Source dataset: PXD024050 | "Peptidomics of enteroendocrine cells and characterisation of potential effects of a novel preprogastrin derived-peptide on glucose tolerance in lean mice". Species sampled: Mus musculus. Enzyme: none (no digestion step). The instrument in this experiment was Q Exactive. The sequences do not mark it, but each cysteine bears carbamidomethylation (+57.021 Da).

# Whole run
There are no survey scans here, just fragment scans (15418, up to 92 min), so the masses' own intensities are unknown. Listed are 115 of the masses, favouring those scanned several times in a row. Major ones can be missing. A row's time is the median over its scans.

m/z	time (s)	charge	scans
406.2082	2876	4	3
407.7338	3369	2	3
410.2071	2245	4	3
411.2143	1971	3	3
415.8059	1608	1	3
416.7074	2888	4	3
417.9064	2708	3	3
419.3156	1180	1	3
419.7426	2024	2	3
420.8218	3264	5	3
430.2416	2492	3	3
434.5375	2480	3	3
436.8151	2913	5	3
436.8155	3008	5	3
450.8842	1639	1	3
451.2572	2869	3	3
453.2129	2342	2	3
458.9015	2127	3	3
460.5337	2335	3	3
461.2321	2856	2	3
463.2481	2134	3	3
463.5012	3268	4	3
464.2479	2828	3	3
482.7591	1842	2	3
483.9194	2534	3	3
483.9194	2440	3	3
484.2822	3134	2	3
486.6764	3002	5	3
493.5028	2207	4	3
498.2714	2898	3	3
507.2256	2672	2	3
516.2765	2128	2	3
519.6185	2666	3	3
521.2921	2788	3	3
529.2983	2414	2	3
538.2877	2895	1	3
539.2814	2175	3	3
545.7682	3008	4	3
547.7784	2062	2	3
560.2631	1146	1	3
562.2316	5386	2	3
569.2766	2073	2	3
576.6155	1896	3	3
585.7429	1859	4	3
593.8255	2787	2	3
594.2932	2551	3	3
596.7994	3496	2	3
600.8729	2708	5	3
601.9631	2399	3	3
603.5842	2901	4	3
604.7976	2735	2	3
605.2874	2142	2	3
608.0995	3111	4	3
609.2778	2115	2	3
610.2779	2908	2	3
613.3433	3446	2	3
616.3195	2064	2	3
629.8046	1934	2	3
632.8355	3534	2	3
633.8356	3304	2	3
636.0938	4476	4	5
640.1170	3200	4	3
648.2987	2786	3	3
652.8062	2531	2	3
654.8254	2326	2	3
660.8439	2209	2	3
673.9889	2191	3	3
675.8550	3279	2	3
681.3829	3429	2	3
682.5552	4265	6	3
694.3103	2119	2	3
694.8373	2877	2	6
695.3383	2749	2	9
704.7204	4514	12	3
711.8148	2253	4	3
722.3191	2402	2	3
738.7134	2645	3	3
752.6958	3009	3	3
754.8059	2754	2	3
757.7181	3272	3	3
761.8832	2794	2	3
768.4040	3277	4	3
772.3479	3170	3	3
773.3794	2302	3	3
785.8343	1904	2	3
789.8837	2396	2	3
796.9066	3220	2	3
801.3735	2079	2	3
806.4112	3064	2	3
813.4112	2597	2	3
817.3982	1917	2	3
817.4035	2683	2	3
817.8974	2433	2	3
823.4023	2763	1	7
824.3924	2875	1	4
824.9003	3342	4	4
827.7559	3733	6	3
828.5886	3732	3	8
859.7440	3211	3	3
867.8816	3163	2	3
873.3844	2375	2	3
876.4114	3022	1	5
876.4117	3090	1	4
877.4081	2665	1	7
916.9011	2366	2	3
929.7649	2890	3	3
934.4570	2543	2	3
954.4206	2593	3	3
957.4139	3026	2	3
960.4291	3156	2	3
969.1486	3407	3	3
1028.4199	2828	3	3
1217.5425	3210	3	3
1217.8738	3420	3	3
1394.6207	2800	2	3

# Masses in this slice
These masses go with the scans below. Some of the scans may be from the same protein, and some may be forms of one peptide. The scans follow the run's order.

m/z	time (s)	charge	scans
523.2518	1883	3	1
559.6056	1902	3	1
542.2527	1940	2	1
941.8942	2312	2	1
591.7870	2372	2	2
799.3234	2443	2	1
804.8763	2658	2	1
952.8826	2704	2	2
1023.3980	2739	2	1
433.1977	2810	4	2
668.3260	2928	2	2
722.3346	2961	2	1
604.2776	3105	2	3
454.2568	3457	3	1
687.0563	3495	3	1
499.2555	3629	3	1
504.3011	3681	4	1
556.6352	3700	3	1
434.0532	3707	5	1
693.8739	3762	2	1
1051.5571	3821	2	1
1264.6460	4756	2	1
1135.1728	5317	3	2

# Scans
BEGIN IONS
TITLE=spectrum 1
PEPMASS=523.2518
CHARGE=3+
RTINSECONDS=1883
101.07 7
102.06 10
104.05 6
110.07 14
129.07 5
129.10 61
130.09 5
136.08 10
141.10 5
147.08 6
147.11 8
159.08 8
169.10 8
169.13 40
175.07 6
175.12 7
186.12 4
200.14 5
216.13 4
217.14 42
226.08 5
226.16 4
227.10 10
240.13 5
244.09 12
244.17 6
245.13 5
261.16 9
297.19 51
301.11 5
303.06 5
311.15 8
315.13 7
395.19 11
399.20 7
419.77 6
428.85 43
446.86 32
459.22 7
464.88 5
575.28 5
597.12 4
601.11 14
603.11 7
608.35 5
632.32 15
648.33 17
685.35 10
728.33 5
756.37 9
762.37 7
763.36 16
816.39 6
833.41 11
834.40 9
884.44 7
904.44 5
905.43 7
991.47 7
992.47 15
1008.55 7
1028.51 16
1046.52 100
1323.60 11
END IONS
Fragment assignments: 104.05 [imm(M)], 129.10 [y1-H2O], 130.09 [y1-NH3], 147.11 [y1], 217.14 [a2], 245.13 [b2], 575.28 [y12++], 648.33 [y6], 762.37 [y7], 816.39 [y8-NH3], 833.41 [y8], 904.44 [y9], 991.47 [y10], 1323.60 [y14]
Matches:
#1 IMSSSASAANGNDSKK (prob. 99%)
Source protein: Polypyrimidine tract-binding protein 1 (Ptbp1, P17225)

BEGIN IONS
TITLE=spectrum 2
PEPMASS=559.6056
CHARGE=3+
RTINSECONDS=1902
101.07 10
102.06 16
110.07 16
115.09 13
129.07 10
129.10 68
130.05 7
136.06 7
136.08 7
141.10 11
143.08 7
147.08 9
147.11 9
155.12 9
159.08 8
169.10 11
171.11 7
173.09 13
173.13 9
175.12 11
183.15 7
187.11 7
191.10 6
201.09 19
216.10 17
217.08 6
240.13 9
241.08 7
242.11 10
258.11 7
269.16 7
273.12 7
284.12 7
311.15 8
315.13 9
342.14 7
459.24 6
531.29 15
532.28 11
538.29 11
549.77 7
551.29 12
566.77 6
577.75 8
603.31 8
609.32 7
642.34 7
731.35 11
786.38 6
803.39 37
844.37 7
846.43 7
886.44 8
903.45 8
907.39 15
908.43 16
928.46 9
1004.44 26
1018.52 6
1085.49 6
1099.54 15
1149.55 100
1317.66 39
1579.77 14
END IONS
Fragment assignments: 101.07 [imm(Q)], 102.06 [imm(E)], 110.07 [imm(H)], 201.09 [y2-H2O], 216.10 [b2], 242.11 [internal-GSP], 273.12 [b3], 315.13 [internal-GQE], 342.14 [b4-H2O], 532.28 [y5], 566.77 [y12-NH3++], 603.31 [y6], 731.35 [y16++], 1149.55 [y12], 1317.66 [y14]
Matches:
#1 TNGSPAPGSPAHAKGQEA (prob. 90%)
Source protein: 55 kDa erythrocyte membrane protein (Mpp1, P70290)

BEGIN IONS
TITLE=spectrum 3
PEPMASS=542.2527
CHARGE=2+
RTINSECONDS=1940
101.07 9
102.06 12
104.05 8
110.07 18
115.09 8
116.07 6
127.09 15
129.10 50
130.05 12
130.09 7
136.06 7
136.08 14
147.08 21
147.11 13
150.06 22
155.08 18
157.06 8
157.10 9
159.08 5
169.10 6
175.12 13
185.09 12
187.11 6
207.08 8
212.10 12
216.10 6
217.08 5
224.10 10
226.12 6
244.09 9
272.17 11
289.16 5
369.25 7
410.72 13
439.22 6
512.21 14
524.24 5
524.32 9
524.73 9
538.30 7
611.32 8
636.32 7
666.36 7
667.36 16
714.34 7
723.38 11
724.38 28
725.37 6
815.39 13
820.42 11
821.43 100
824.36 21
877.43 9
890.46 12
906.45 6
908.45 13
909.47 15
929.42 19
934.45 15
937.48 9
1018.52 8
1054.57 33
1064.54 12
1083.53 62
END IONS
Fragment assignments: 104.05 [imm(M)], 127.09 [a2], 150.06 [y1], 155.08 [b2], 207.08 [y2], 212.10 [b3], 439.22 [b11++], 636.32 [b8], 815.39 [y9], 877.43 [b11], 906.45 [a12], 929.42 [y11], 934.45 [b12]
Matches:
#1 GPGGPRGGPSGGM (prob. 99%)
Source protein: Ras GTPase-activating protein-binding protein 1 (G3bp1, P97855)

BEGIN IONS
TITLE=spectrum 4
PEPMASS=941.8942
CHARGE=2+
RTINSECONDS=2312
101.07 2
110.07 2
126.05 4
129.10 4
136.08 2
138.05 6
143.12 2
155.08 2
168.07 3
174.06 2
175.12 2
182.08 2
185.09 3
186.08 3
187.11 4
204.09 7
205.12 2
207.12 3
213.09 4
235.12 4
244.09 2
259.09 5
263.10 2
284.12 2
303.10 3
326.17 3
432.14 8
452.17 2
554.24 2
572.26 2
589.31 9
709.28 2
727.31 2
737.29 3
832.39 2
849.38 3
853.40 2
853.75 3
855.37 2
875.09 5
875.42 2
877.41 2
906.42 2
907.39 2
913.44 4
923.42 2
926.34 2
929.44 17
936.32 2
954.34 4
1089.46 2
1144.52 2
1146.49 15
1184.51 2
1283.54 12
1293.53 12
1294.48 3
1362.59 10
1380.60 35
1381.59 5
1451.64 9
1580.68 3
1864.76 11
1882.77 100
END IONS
Fragment assignments: 101.07 [imm(Q)], 110.07 [imm(H)], 174.06 [b1], 175.12 [y1], 244.09 [internal-GAD], 303.10 [b2], 432.14 [b3], 452.17 [internal-PHGC], 589.31 [y6], 737.29 [b6], 832.39 [y9], 855.37 [y17++], 929.44 [y10], 936.32 [b8-H2O], 954.34 [b8], 1089.46 [y11], 1146.49 [y12], 1283.54 [y13], 1294.48 [b12], 1362.59 [y14-H2O], 1380.60 [y14], 1451.64 [y15], 1580.68 [y16], 1882.77 [precursor]
Matches:
#1 [Acetyl]-MEEAPHGCPGADSAQAGR (prob. 99%)
Source protein: Cytosolic Fe-S cluster assembly factor NUBP1 (Nubp1, Q9R060)

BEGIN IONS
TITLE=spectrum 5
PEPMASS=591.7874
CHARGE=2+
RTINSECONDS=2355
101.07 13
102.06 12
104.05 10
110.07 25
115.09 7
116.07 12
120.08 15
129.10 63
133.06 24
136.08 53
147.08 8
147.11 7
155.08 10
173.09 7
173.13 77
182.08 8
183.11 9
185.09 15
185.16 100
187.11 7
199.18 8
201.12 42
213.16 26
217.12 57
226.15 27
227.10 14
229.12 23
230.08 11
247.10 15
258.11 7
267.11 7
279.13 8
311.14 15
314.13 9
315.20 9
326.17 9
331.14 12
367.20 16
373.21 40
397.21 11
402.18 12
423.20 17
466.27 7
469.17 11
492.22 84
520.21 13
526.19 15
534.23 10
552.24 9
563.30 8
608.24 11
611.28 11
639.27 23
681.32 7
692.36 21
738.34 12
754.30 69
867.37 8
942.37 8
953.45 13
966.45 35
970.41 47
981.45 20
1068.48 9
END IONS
Fragment assignments: 102.06 [y1-H2O], 110.07 [imm(H)], 185.16 [a2], 213.16 [b2], 217.12 [y2], 314.13 [y3-H2O], 326.17 [internal-IDP], 397.21 [b4-H2O], 423.20 [internal-HGID], 469.17 [internal-SDEH], 681.32 [b6], 738.34 [b7], 966.45 [b9], 970.41 [y9]
Matches:
#1 VISDEHGIDPT (prob. 90%)
Source protein: Tubulin beta-4B chain (Tubb4b, P68372) (or a close relative)

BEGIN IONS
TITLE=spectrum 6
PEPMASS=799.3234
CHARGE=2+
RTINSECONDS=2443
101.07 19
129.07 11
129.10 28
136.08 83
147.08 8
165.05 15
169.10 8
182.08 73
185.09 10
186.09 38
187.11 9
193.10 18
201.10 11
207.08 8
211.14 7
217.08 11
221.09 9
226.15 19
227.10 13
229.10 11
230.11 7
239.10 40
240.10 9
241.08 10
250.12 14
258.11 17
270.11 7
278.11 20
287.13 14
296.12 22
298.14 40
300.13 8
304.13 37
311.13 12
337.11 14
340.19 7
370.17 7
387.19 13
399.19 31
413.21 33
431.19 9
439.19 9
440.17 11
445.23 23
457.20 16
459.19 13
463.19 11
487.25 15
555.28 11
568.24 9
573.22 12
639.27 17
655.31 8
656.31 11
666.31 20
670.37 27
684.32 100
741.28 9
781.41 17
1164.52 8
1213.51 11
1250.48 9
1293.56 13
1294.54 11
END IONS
Fragment assignments: 101.07 [imm(Q)], 136.08 [imm(Y)], 182.08 [y1], 186.09 [b2], 221.09 [y2-H2O], 239.10 [y2], 270.11 [b3-NH3], 278.11 [y3-H2O], 287.13 [b3], 296.12 [y3], 300.13 [internal-GQN], 370.17 [b4-H2O], 459.19 [y4], 463.19 [internal-YGQN], 573.22 [y5], 741.28 [y7-NH3]
Matches:
#1 GQTTDSSYGQNYGGY (prob. 99%)
Source protein: TAF15 RNA polymerase II, TATA box binding protein (TBP)-associated factor (Taf15, Q8BQ46)

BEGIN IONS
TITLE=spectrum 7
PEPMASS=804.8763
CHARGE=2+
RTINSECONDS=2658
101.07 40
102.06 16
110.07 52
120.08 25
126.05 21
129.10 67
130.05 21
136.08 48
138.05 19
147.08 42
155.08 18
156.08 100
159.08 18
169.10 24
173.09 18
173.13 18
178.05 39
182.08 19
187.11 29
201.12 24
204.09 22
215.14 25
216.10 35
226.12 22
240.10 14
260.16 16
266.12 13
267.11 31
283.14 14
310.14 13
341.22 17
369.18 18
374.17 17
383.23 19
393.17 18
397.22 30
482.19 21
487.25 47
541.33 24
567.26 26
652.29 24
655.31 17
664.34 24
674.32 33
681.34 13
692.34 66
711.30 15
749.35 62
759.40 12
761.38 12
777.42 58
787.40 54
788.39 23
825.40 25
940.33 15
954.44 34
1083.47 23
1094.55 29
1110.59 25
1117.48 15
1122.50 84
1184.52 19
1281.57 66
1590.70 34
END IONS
Fragment assignments: 101.07 [imm(Q)], 102.06 [imm(E)], 110.07 [imm(H)], 129.10 [a2], 156.08 [y1], 266.12 [y2-H2O], 267.11 [y2-NH3], 397.22 [y3], 655.31 [b7], 825.40 [y7], 954.44 [y8], 1083.47 [y9], 1184.52 [y10], 1281.57 [y11]
Matches:
#1 VGNGPTEEDAEIIQH (prob. 90%)
Source protein: V-type proton ATPase 116 kDa subunit a 1 (Atp6v0a1, Q9Z1G4)

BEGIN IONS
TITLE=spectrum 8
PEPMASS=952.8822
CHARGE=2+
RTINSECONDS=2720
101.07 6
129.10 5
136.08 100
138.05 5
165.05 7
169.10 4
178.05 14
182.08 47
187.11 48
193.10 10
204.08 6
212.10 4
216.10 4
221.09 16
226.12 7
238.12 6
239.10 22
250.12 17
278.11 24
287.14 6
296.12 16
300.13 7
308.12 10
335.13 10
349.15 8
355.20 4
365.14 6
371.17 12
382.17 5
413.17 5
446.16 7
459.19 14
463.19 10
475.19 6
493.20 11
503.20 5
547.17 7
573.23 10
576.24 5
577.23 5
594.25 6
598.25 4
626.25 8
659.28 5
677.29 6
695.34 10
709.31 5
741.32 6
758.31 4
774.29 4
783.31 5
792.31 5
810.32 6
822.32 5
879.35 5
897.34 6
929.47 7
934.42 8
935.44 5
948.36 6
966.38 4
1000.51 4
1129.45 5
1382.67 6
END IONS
Compared with scan 6, this peptide measures about 307.12 Da heavier. Shared peaks include scan 6's y1, y2, y3, y4 and y5. Shifted by that mass: scan 6's b2 to 493.20 (b5 here), b3 to 594.25 (b6 here).
Fragment assignments: 101.07 [imm(Q)], 136.08 [imm(Y)], 182.08 [y1], 221.09 [y2-H2O], 239.10 [y2], 278.11 [y3-H2O], 287.14 [internal-GQT], 296.12 [y3], 300.13 [internal-GQN], 308.12 [b3], 335.13 [internal-NYG], 349.15 [internal-YGQ], 365.14 [b4], 459.19 [y4], 463.19 [internal-YGQN], 475.19 [b5-H2O], 493.20 [b5], 573.23 [y5], 576.24 [b6-H2O], 594.25 [b6], 677.29 [b7-H2O], 758.31 [y7], 792.31 [b8-H2O], 810.32 [b8], 879.35 [b9-H2O], 897.34 [b9], 966.38 [b10-H2O], 1129.45 [b11-H2O]
Matches:
#1 SGYGQTTDSSYGQNYGGY (prob. 99%)
Source protein: TAF15 RNA polymerase II, TATA box binding protein (TBP)-associated factor (Taf15, Q8BQ46)

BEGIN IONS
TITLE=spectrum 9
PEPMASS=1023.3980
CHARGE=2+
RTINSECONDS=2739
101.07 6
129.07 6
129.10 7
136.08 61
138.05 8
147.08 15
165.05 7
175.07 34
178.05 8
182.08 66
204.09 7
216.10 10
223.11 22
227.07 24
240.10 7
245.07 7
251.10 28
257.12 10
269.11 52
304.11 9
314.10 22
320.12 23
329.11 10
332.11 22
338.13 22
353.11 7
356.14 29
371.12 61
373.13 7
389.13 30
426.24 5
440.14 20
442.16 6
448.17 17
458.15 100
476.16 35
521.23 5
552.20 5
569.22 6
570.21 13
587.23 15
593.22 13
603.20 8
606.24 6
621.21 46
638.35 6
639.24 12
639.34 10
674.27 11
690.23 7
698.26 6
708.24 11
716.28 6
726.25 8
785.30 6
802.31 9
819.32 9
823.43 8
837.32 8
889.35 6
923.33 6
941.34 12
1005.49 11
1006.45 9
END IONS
Fragment assignments: 101.07 [imm(Q)], 136.08 [imm(Y)], 147.08 [internal-SS-CO], 175.07 [internal-SS], 182.08 [y1], 216.10 [internal-SQ], 227.07 [b2-H2O], 245.07 [b2], 251.10 [y2-H2O], 257.12 [internal-QQ], 269.11 [y2], 304.11 [a3], 314.10 [b3-H2O], 332.11 [b3], 338.13 [y3-H2O], 356.14 [y3], 371.12 [b4-H2O], 389.13 [b4], 448.17 [a5], 458.15 [b5-H2O], 476.16 [b5], 606.24 [y5], 621.21 [b6-H2O], 698.26 [a7], 708.24 [b7-H2O], 716.28 [y6-H2O], 726.25 [b7], 923.33 [b9-H2O], 941.34 [b9]
Matches:
#1 [Acetyl]-SDSGSYSQSGGEQQSYSSY (prob. 99%)
Source protein: TAF15 RNA polymerase II, TATA box binding protein (TBP)-associated factor (Taf15, Q8BQ46)

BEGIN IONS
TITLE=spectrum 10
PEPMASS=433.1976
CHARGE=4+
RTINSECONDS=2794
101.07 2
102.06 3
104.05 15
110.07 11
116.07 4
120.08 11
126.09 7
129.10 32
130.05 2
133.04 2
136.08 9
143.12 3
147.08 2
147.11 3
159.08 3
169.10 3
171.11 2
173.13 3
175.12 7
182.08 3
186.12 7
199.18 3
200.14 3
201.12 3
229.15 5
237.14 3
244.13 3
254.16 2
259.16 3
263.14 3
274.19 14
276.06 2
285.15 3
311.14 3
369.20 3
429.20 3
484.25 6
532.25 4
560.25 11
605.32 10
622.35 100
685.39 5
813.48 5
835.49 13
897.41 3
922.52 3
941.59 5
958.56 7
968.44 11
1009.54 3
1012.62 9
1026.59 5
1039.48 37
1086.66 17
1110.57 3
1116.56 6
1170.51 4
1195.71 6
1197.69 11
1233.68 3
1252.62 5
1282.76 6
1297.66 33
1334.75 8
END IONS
Fragment assignments: 104.05 [imm(M)], 110.07 [imm(H)], 133.04 [imm(C(cam))], 159.08 [a2], 175.12 [y1], 200.14 [internal-AK], 254.16 [internal-PR], 276.06 [internal-CD], 369.20 [y3], 429.20 [b4], 532.25 [a5], 560.25 [b5], 605.32 [y5-NH3], 622.35 [y5], 897.41 [y7], 968.44 [y8], 1039.48 [y9], 1170.51 [y10]
Matches:
#1 DAKNMMAACDPRHGR (prob. 99%)
Source protein: Tubulin beta-4B chain (Tubb4b, P68372) (or a close relative)

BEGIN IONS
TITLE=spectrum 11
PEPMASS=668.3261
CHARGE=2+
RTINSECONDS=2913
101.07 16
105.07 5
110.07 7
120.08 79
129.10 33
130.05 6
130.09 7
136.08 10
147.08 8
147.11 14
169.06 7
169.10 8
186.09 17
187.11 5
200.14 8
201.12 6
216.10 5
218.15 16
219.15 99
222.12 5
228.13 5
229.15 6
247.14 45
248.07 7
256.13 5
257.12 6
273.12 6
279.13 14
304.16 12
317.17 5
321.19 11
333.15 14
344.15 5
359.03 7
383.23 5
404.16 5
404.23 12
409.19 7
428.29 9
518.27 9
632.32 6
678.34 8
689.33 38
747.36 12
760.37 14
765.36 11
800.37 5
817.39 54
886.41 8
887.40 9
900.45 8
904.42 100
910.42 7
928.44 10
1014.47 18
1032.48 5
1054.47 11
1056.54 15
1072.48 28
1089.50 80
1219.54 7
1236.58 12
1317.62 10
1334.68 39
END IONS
Fragment assignments: 101.07 [imm(Q)], 120.08 [imm(F)], 129.10 [y1-H2O], 130.09 [y1-NH3], 147.11 [y1], 186.09 [internal-GQ], 200.14 [y2-H2O], 201.12 [y2-NH3], 216.10 [internal-QS], 218.15 [y2], 219.15 [a2], 247.14 [b2], 273.12 [internal-GQS], 304.16 [b3], 333.15 [internal-FGQ], 404.23 [y3], 518.27 [y4], 632.32 [y5], 689.33 [y6], 760.37 [y7], 800.37 [b9-H2O], 817.39 [y8], 886.41 [y9-H2O], 887.40 [y9-NH3], 904.42 [y9], 1014.47 [y10-H2O], 1032.48 [y10], 1072.48 [y11-NH3], 1089.50 [y11], 1219.54 [y12-NH3], 1236.58 [y12]
Matches:
#1 VFGQSGAGNNWAK (prob. 99%)
Source protein: Tubulin beta-4B chain (Tubb4b, P68372) (or a close relative)

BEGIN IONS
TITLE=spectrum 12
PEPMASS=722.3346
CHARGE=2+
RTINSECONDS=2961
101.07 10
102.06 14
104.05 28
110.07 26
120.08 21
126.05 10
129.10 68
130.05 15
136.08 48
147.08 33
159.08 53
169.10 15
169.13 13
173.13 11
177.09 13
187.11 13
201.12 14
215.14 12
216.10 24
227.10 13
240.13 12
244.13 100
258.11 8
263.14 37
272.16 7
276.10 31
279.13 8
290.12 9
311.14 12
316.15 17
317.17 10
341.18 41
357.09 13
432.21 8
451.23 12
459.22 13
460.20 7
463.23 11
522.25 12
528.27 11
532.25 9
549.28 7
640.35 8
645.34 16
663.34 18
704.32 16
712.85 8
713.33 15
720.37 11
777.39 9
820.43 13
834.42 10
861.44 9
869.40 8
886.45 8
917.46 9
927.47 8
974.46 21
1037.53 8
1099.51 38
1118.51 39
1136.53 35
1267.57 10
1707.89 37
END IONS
Fragment assignments: 102.06 [y1-H2O], 104.05 [imm(M)], 110.07 [imm(H)], 159.08 [y2-H2O], 177.09 [y2], 216.10 [internal-GGT], 276.10 [internal-SGM], 290.12 [y3-H2O], 459.22 [b10-H2O++], 463.23 [b4], 532.25 [b5-H2O], 645.34 [b6-H2O], 663.34 [b6], 713.33 [precursor-H2O++], 720.37 [b7], 777.39 [b8], 834.42 [b9], 917.46 [b10-H2O], 974.46 [b11-H2O], 1118.51 [b13-H2O], 1136.53 [b13], 1267.57 [b14]
Matches:
#1 [Gln->pyro-Glu]-QLTHSLGGGTGSGMGT (prob. 90%)
Source protein: Tubulin beta-4B chain (Tubb4b, P68372) (or a close relative)

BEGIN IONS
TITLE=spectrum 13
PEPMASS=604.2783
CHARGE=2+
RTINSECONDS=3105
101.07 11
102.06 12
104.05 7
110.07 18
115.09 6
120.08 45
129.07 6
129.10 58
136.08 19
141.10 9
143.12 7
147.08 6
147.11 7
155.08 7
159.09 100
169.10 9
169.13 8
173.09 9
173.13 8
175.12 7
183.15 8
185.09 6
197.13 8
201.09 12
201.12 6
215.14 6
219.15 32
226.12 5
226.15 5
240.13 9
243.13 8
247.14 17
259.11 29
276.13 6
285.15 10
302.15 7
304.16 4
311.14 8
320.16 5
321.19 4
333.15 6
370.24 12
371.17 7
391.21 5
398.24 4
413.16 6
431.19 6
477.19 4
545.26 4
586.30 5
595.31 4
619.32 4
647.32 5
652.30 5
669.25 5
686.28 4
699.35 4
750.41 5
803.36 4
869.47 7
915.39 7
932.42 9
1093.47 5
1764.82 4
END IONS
Against scan 11, this peptide measures about 128.10 Da lighter. The peaks in common include that scan's b2 and b3. Moved by the same mass: that scan's y3 to 276.13 (y2 here).
Fragment assignments: 120.08 [imm(F)], 159.09 [imm(W)], 219.15 [a2], 247.14 [b2], 276.13 [y2], 304.16 [b3], 333.15 [internal-FGQ], 619.32 [a7], 647.32 [b7], 915.39 [b10-NH3], 932.42 [b10]
Matches:
#1 VFGQSGAGNNWA (prob. 90%)
Source protein: Tubulin beta-4B chain (Tubb4b, P68372) (or a close relative)

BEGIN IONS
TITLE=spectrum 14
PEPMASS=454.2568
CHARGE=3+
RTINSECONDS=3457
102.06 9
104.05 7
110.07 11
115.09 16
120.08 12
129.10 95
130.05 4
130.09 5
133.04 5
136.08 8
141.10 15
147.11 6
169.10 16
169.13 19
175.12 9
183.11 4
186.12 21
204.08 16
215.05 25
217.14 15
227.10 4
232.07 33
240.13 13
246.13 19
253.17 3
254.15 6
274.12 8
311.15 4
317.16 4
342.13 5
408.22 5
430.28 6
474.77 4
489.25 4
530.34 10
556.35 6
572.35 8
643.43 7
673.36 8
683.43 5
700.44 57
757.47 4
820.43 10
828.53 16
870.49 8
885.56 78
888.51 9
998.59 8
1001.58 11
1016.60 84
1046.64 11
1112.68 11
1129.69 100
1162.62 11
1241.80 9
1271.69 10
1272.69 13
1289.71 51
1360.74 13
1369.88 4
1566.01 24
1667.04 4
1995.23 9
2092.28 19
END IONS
Fragment assignments: 104.05 [imm(M)], 129.10 [y1-H2O], 130.09 [y1-NH3], 133.04 [imm(C(cam))], 147.11 [y1], 186.12 [internal-GK], 204.08 [a2], 232.07 [b2], 246.13 [internal-CL-CO], 274.12 [internal-CL], 317.16 [a3], 530.34 [y4], 643.43 [y5], 700.44 [y6], 828.53 [y7], 885.56 [y8], 1016.60 [y9], 1129.69 [y10], 1272.69 [y11-NH3], 1289.71 [y11]
Matches:
#1 ACLMGKGLNRLK (prob. 99%)
Source protein: Plastin-1 (Pls1, Q3V0K9)

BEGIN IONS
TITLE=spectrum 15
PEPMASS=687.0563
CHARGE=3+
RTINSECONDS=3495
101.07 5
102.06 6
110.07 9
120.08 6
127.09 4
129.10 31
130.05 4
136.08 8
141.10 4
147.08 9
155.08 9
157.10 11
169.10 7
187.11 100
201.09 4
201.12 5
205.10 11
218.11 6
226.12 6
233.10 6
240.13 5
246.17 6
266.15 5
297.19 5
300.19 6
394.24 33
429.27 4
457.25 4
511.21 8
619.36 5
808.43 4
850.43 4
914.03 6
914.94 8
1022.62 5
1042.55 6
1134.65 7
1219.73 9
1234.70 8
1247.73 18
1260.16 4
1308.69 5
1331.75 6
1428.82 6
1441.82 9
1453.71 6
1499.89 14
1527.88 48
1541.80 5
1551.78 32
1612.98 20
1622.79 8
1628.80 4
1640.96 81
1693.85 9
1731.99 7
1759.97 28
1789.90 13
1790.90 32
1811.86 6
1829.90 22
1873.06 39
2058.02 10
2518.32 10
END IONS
Fragment assignments: 101.07 [imm(Q)], 169.10 [y2-H2O], 187.11 [y2], 205.10 [a2], 233.10 [b2], 266.15 [internal-PPA], 297.19 [internal-PAK], 300.19 [y3], 394.24 [internal-PPAK], 619.36 [internal-PPAKPQ], 914.03 [y18++], 1759.97 [b17], 1873.06 [b18]
Matches:
#1 TMPPAKPQPPARPPPPVLPA (prob. 60%)
Source protein: Programmed cell death 6-interacting protein (Pdcd6ip, Q9WU78), if the peptide is right

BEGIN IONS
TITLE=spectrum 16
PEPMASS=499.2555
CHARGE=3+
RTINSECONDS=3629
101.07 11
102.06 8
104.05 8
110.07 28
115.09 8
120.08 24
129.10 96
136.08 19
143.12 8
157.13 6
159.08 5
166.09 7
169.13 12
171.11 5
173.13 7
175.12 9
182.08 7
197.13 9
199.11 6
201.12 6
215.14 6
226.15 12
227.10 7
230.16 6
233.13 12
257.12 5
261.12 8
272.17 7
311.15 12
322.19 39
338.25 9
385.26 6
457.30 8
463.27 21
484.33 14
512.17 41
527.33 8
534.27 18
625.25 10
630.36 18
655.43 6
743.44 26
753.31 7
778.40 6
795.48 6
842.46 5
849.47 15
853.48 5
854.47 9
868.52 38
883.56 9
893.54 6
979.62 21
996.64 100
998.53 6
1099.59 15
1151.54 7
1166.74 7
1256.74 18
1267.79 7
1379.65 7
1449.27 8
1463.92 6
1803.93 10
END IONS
Fragment assignments: 101.07 [imm(Q)], 102.06 [imm(E)], 110.07 [imm(H)], 512.17 [b5], 625.25 [b6], 630.36 [y5], 743.44 [y6], 753.31 [b7], 853.48 [y7-H2O], 854.47 [y7-NH3], 1099.59 [y9], 1151.54 [b10]
Matches:
#1 HGDSDLQLERINV (prob. 99%)
Source protein: Tubulin beta-4B chain (Tubb4b, P68372) (or a close relative)

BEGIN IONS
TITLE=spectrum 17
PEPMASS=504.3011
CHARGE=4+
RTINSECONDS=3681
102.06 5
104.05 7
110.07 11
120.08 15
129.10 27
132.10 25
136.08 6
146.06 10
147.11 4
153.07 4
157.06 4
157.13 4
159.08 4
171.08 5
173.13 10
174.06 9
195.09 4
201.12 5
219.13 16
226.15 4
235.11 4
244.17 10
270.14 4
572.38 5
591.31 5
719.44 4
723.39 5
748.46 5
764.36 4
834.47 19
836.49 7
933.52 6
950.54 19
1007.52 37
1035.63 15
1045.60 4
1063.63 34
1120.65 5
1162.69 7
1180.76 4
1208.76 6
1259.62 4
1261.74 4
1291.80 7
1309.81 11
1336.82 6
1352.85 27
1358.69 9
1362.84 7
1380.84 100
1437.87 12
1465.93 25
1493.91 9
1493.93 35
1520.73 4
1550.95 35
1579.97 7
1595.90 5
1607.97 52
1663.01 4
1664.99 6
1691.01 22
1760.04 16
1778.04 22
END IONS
Fragment assignments: 102.06 [imm(E)], 132.10 [y1], 159.08 [internal-GT], 201.12 [y2-H2O], 219.13 [y2], 933.52 [b18-NH3++], 1180.76 [a10], 1208.76 [b10], 1291.80 [b11-H2O], 1309.81 [b11], 1352.85 [a12], 1362.84 [b12-H2O], 1380.84 [b12], 1465.93 [a13], 1493.93 [b13], 1550.95 [b14], 1579.97 [a15], 1607.97 [b15], 1691.01 [b16-H2O], 1778.04 [b17-H2O]
Matches:
#1 RKIINKREGITAIGGTSSI (prob. 90%)
Source protein: Plastin-1 (Pls1, Q3V0K9)

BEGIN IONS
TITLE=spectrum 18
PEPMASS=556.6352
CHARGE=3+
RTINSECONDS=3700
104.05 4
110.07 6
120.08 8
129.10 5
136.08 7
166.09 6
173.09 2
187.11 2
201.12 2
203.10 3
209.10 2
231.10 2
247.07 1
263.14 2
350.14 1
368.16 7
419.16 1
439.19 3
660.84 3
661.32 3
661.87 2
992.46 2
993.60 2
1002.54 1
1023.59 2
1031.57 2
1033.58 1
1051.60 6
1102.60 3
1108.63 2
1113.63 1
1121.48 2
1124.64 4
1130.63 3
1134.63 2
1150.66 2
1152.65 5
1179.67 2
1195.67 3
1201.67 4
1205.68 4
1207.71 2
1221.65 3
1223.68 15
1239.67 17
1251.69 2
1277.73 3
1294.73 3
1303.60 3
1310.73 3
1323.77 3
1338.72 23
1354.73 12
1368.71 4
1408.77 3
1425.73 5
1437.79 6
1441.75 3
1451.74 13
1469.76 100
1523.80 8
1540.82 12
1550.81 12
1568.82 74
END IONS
Fragment assignments: 263.14 [b5-NH3++], 1251.69 [b12], 1310.73 [a13], 1338.72 [b13], 1550.81 [b15]
Matches:
#1 TPKSQAPLDLSLSPDV (prob. 25%)
#2 TGTIYNVKITTAEGTV (prob. 5%)
Source protein: Pecanex-like protein 3 (Pcnx3, Q8VI59), if the peptide is right

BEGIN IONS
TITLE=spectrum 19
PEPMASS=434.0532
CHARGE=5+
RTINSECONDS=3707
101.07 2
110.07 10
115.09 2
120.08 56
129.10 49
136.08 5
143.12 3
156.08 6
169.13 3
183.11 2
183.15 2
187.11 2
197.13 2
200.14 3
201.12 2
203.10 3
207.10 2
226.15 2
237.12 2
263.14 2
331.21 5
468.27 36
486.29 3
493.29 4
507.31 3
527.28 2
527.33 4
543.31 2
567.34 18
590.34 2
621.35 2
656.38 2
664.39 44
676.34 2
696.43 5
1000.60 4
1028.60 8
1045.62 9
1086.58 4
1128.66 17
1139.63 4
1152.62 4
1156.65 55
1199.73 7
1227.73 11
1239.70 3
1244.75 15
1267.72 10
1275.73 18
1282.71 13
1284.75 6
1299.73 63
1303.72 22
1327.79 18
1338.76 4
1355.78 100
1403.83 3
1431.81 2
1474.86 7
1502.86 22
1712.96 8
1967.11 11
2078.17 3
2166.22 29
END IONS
Fragment assignments: 110.07 [imm(H)], 120.08 [imm(F)], 156.08 [y1], 169.13 [internal-PV-CO], 183.11 [b2-NH3], 197.13 [internal-PV], 200.14 [b2], 468.27 [y4], 567.34 [y5], 656.38 [y18+++], 664.39 [y6], 1199.73 [a12], 1227.73 [b12], 1327.79 [a13], 1338.76 [b13-NH3], 1355.78 [b13], 1474.86 [a14], 1502.86 [b14], 1967.11 [y18], 2078.17 [y19-NH3], 2166.22 [precursor]
Matches:
#1 AKAKTRSSRAGLQFPVGRVH (prob. 90%)
Source protein: Histone H2A type 1-B (H2ac4, C0HKE1) (or a close relative)

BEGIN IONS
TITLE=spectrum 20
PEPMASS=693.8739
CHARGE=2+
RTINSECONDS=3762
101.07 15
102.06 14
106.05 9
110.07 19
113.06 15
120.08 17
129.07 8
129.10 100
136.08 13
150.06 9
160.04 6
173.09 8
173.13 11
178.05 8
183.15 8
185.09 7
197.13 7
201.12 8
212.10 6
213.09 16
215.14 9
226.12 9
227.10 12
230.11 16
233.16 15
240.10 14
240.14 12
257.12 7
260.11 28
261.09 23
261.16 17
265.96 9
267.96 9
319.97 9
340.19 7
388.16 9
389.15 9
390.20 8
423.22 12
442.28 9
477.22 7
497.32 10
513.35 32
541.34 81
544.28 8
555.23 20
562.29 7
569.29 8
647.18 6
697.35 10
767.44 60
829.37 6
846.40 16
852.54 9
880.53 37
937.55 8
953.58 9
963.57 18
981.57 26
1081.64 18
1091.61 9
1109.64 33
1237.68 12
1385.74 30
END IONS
Fragment assignments: 102.06 [imm(E)], 150.06 [y1], 260.11 [y2-H2O], 261.09 [y2-NH3], 340.19 [internal-PEL], 388.16 [y3-H2O], 389.15 [y3-NH3], 442.28 [b4], 513.35 [a5], 541.34 [b5], 569.29 [internal-PELTQ], 697.35 [internal-PELTQQ], 767.44 [b7], 829.37 [y7-NH3], 846.40 [y7], 880.53 [b8], 953.58 [a9], 963.57 [b9-H2O], 981.57 [b9], 1081.64 [a10], 1091.61 [b10-H2O], 1109.64 [b10], 1237.68 [b11]
Matches:
#1 RALTVPELTQQM (prob. 99%)
Source protein: Tubulin beta-4B chain (Tubb4b, P68372) (or a close relative)

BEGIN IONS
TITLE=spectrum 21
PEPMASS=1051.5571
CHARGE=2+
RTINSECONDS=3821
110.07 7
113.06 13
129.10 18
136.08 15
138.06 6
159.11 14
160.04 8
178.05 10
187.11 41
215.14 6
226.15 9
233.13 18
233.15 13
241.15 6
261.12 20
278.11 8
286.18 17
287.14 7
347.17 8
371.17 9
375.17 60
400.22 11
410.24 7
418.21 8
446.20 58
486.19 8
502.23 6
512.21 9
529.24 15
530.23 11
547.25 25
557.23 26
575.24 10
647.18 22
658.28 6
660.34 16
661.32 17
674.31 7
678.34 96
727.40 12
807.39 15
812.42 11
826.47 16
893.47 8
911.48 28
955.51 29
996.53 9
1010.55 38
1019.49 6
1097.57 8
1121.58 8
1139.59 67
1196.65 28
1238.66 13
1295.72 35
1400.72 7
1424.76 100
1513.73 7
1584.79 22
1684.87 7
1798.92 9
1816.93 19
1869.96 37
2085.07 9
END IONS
Fragment assignments: 136.08 [imm(Y)], 159.11 [a2], 187.11 [b2], 215.14 [y2-H2O], 226.15 [internal-PK], 233.13 [internal-PY-CO], 233.15 [y2], 261.12 [internal-PY], 278.11 [internal-YN], 286.18 [b3], 287.14 [internal-NAT], 375.17 [internal-PYN], 400.22 [y4-H2O], 410.24 [internal-PSPK], 446.20 [internal-PYNA], 547.25 [internal-PYNAT], 660.34 [y6-H2O], 661.32 [y6-NH3], 678.34 [y6], 807.39 [y7], 996.53 [b10], 1097.57 [b11], 1196.65 [b12], 1295.72 [b13], 1424.76 [b14], 1684.87 [b16], 1798.92 [b17], 1816.93 [y17], 1869.96 [b18]
Matches:
#1 SVVPSPKVSDTVVEPYNATL (prob. 99%)
Source protein: Tubulin beta-4B chain (Tubb4b, P68372) (or a close relative)

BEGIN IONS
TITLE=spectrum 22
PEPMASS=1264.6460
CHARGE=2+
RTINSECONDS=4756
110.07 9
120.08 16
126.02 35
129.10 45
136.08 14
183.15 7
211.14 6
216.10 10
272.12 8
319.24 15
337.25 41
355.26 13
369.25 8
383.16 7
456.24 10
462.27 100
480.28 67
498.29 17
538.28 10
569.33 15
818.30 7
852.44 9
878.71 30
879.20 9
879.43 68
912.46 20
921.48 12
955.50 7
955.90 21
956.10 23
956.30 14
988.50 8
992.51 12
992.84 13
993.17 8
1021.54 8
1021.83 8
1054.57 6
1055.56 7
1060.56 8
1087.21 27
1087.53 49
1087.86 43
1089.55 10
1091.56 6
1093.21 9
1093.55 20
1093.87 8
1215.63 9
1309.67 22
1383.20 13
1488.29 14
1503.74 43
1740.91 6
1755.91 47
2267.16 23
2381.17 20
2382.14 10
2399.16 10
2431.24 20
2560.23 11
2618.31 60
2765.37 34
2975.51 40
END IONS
Fragment assignments: 120.08 [imm(F)], 136.08 [imm(Y)], 369.25 [b4], 480.28 [b5-H2O], 498.29 [b5], 569.33 [b6], 912.46 [b9], 1503.74 [y14]
Matches:
#1 LLAAEAIDDIPFGITSNSGVFSKY (prob. 60%)
Source protein: Protein disulfide-isomerase (P4hb, P09103), if the peptide is right

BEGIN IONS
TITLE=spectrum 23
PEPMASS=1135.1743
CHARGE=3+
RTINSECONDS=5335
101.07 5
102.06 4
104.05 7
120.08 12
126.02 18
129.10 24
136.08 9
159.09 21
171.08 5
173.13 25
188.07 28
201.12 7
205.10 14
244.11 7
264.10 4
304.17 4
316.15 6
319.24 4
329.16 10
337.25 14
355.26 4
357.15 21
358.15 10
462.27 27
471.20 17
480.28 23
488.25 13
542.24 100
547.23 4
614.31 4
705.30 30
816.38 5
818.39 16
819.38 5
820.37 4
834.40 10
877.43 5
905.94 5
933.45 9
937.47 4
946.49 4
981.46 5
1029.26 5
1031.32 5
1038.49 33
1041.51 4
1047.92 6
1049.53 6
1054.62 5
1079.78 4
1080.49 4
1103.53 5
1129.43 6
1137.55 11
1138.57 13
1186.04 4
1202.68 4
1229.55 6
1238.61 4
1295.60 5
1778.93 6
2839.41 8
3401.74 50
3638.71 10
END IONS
Fragment assignments: no assignments
Matches: unknown

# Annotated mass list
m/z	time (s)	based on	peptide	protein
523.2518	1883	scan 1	IMSSSASAANGNDSKK	Ptbp1
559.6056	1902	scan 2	TNGSPAPGSPAHAKGQEA	Mpp1
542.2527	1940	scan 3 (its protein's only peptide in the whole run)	GPGGPRGGPSGGM	G3bp1 (rests on one peptide)
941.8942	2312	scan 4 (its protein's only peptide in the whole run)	[Acetyl]-MEEAPHGCPGADSAQAGR	Nubp1 (rests on one peptide)
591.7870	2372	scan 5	VISDEHGIDPT	Tubb4b (or a close relative)
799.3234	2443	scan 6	GQTTDSSYGQNYGGY	Taf15
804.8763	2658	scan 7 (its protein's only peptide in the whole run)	VGNGPTEEDAEIIQH	Atp6v0a1 (rests on one peptide)
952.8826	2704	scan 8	SGYGQTTDSSYGQNYGGY	Taf15
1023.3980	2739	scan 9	[Acetyl]-SDSGSYSQSGGEQQSYSSY	Taf15
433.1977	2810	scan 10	DAKNMMAACDPRHGR	Tubb4b (or a close relative)
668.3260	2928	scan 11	VFGQSGAGNNWAK	Tubb4b (or a close relative)
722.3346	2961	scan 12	[Gln->pyro-Glu]-QLTHSLGGGTGSGMGT	Tubb4b (or a close relative)
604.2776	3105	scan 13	VFGQSGAGNNWA	Tubb4b (or a close relative)
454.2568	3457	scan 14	ACLMGKGLNRLK	Pls1
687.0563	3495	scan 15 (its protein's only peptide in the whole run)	TMPPAKPQPPARPPPPVLPA (uncertain)	Pdcd6ip, if the peptide is right (rests on one peptide)
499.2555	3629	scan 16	HGDSDLQLERINV	Tubb4b (or a close relative)
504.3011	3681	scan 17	RKIINKREGITAIGGTSSI	Pls1
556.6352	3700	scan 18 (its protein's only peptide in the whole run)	TPKSQAPLDLSLSPDV (only a guess)	Pcnx3, if the peptide is right (rests on one peptide)
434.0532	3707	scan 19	AKAKTRSSRAGLQFPVGRVH	H2ac4 (or a close relative)
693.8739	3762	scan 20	RALTVPELTQQM	Tubb4b (or a close relative)
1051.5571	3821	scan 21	SVVPSPKVSDTVVEPYNATL	Tubb4b (or a close relative)
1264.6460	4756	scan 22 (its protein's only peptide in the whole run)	LLAAEAIDDIPFGITSNSGVFSKY (uncertain)	P4hb, if the peptide is right (rests on one peptide)
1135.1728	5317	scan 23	not assigned	-

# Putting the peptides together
- Scans 5, 10, 11, 12, 13, 16, 20 and 21: 8 peptides of Tubulin beta-4B chain (Tubb4b, P68372). These scans cover residues 23-33, 37-49, 91-103, 134-149, 168-187, 282-293 and 295-309 of its 445 residues. Each could also come from a close relative.
- Scans 6, 8 and 9: 3 peptides of TAF15 RNA polymerase II, TATA box binding protein (TBP)-associated factor (Taf15, Q8BQ46). These scans cover residues 2-20 and 36-53 of its 557 residues.
- Scans 14 and 17: 2 peptides of Plastin-1 (Pls1, Q3V0K9). These scans cover residues 93-111 and 619-630 of its 630 residues.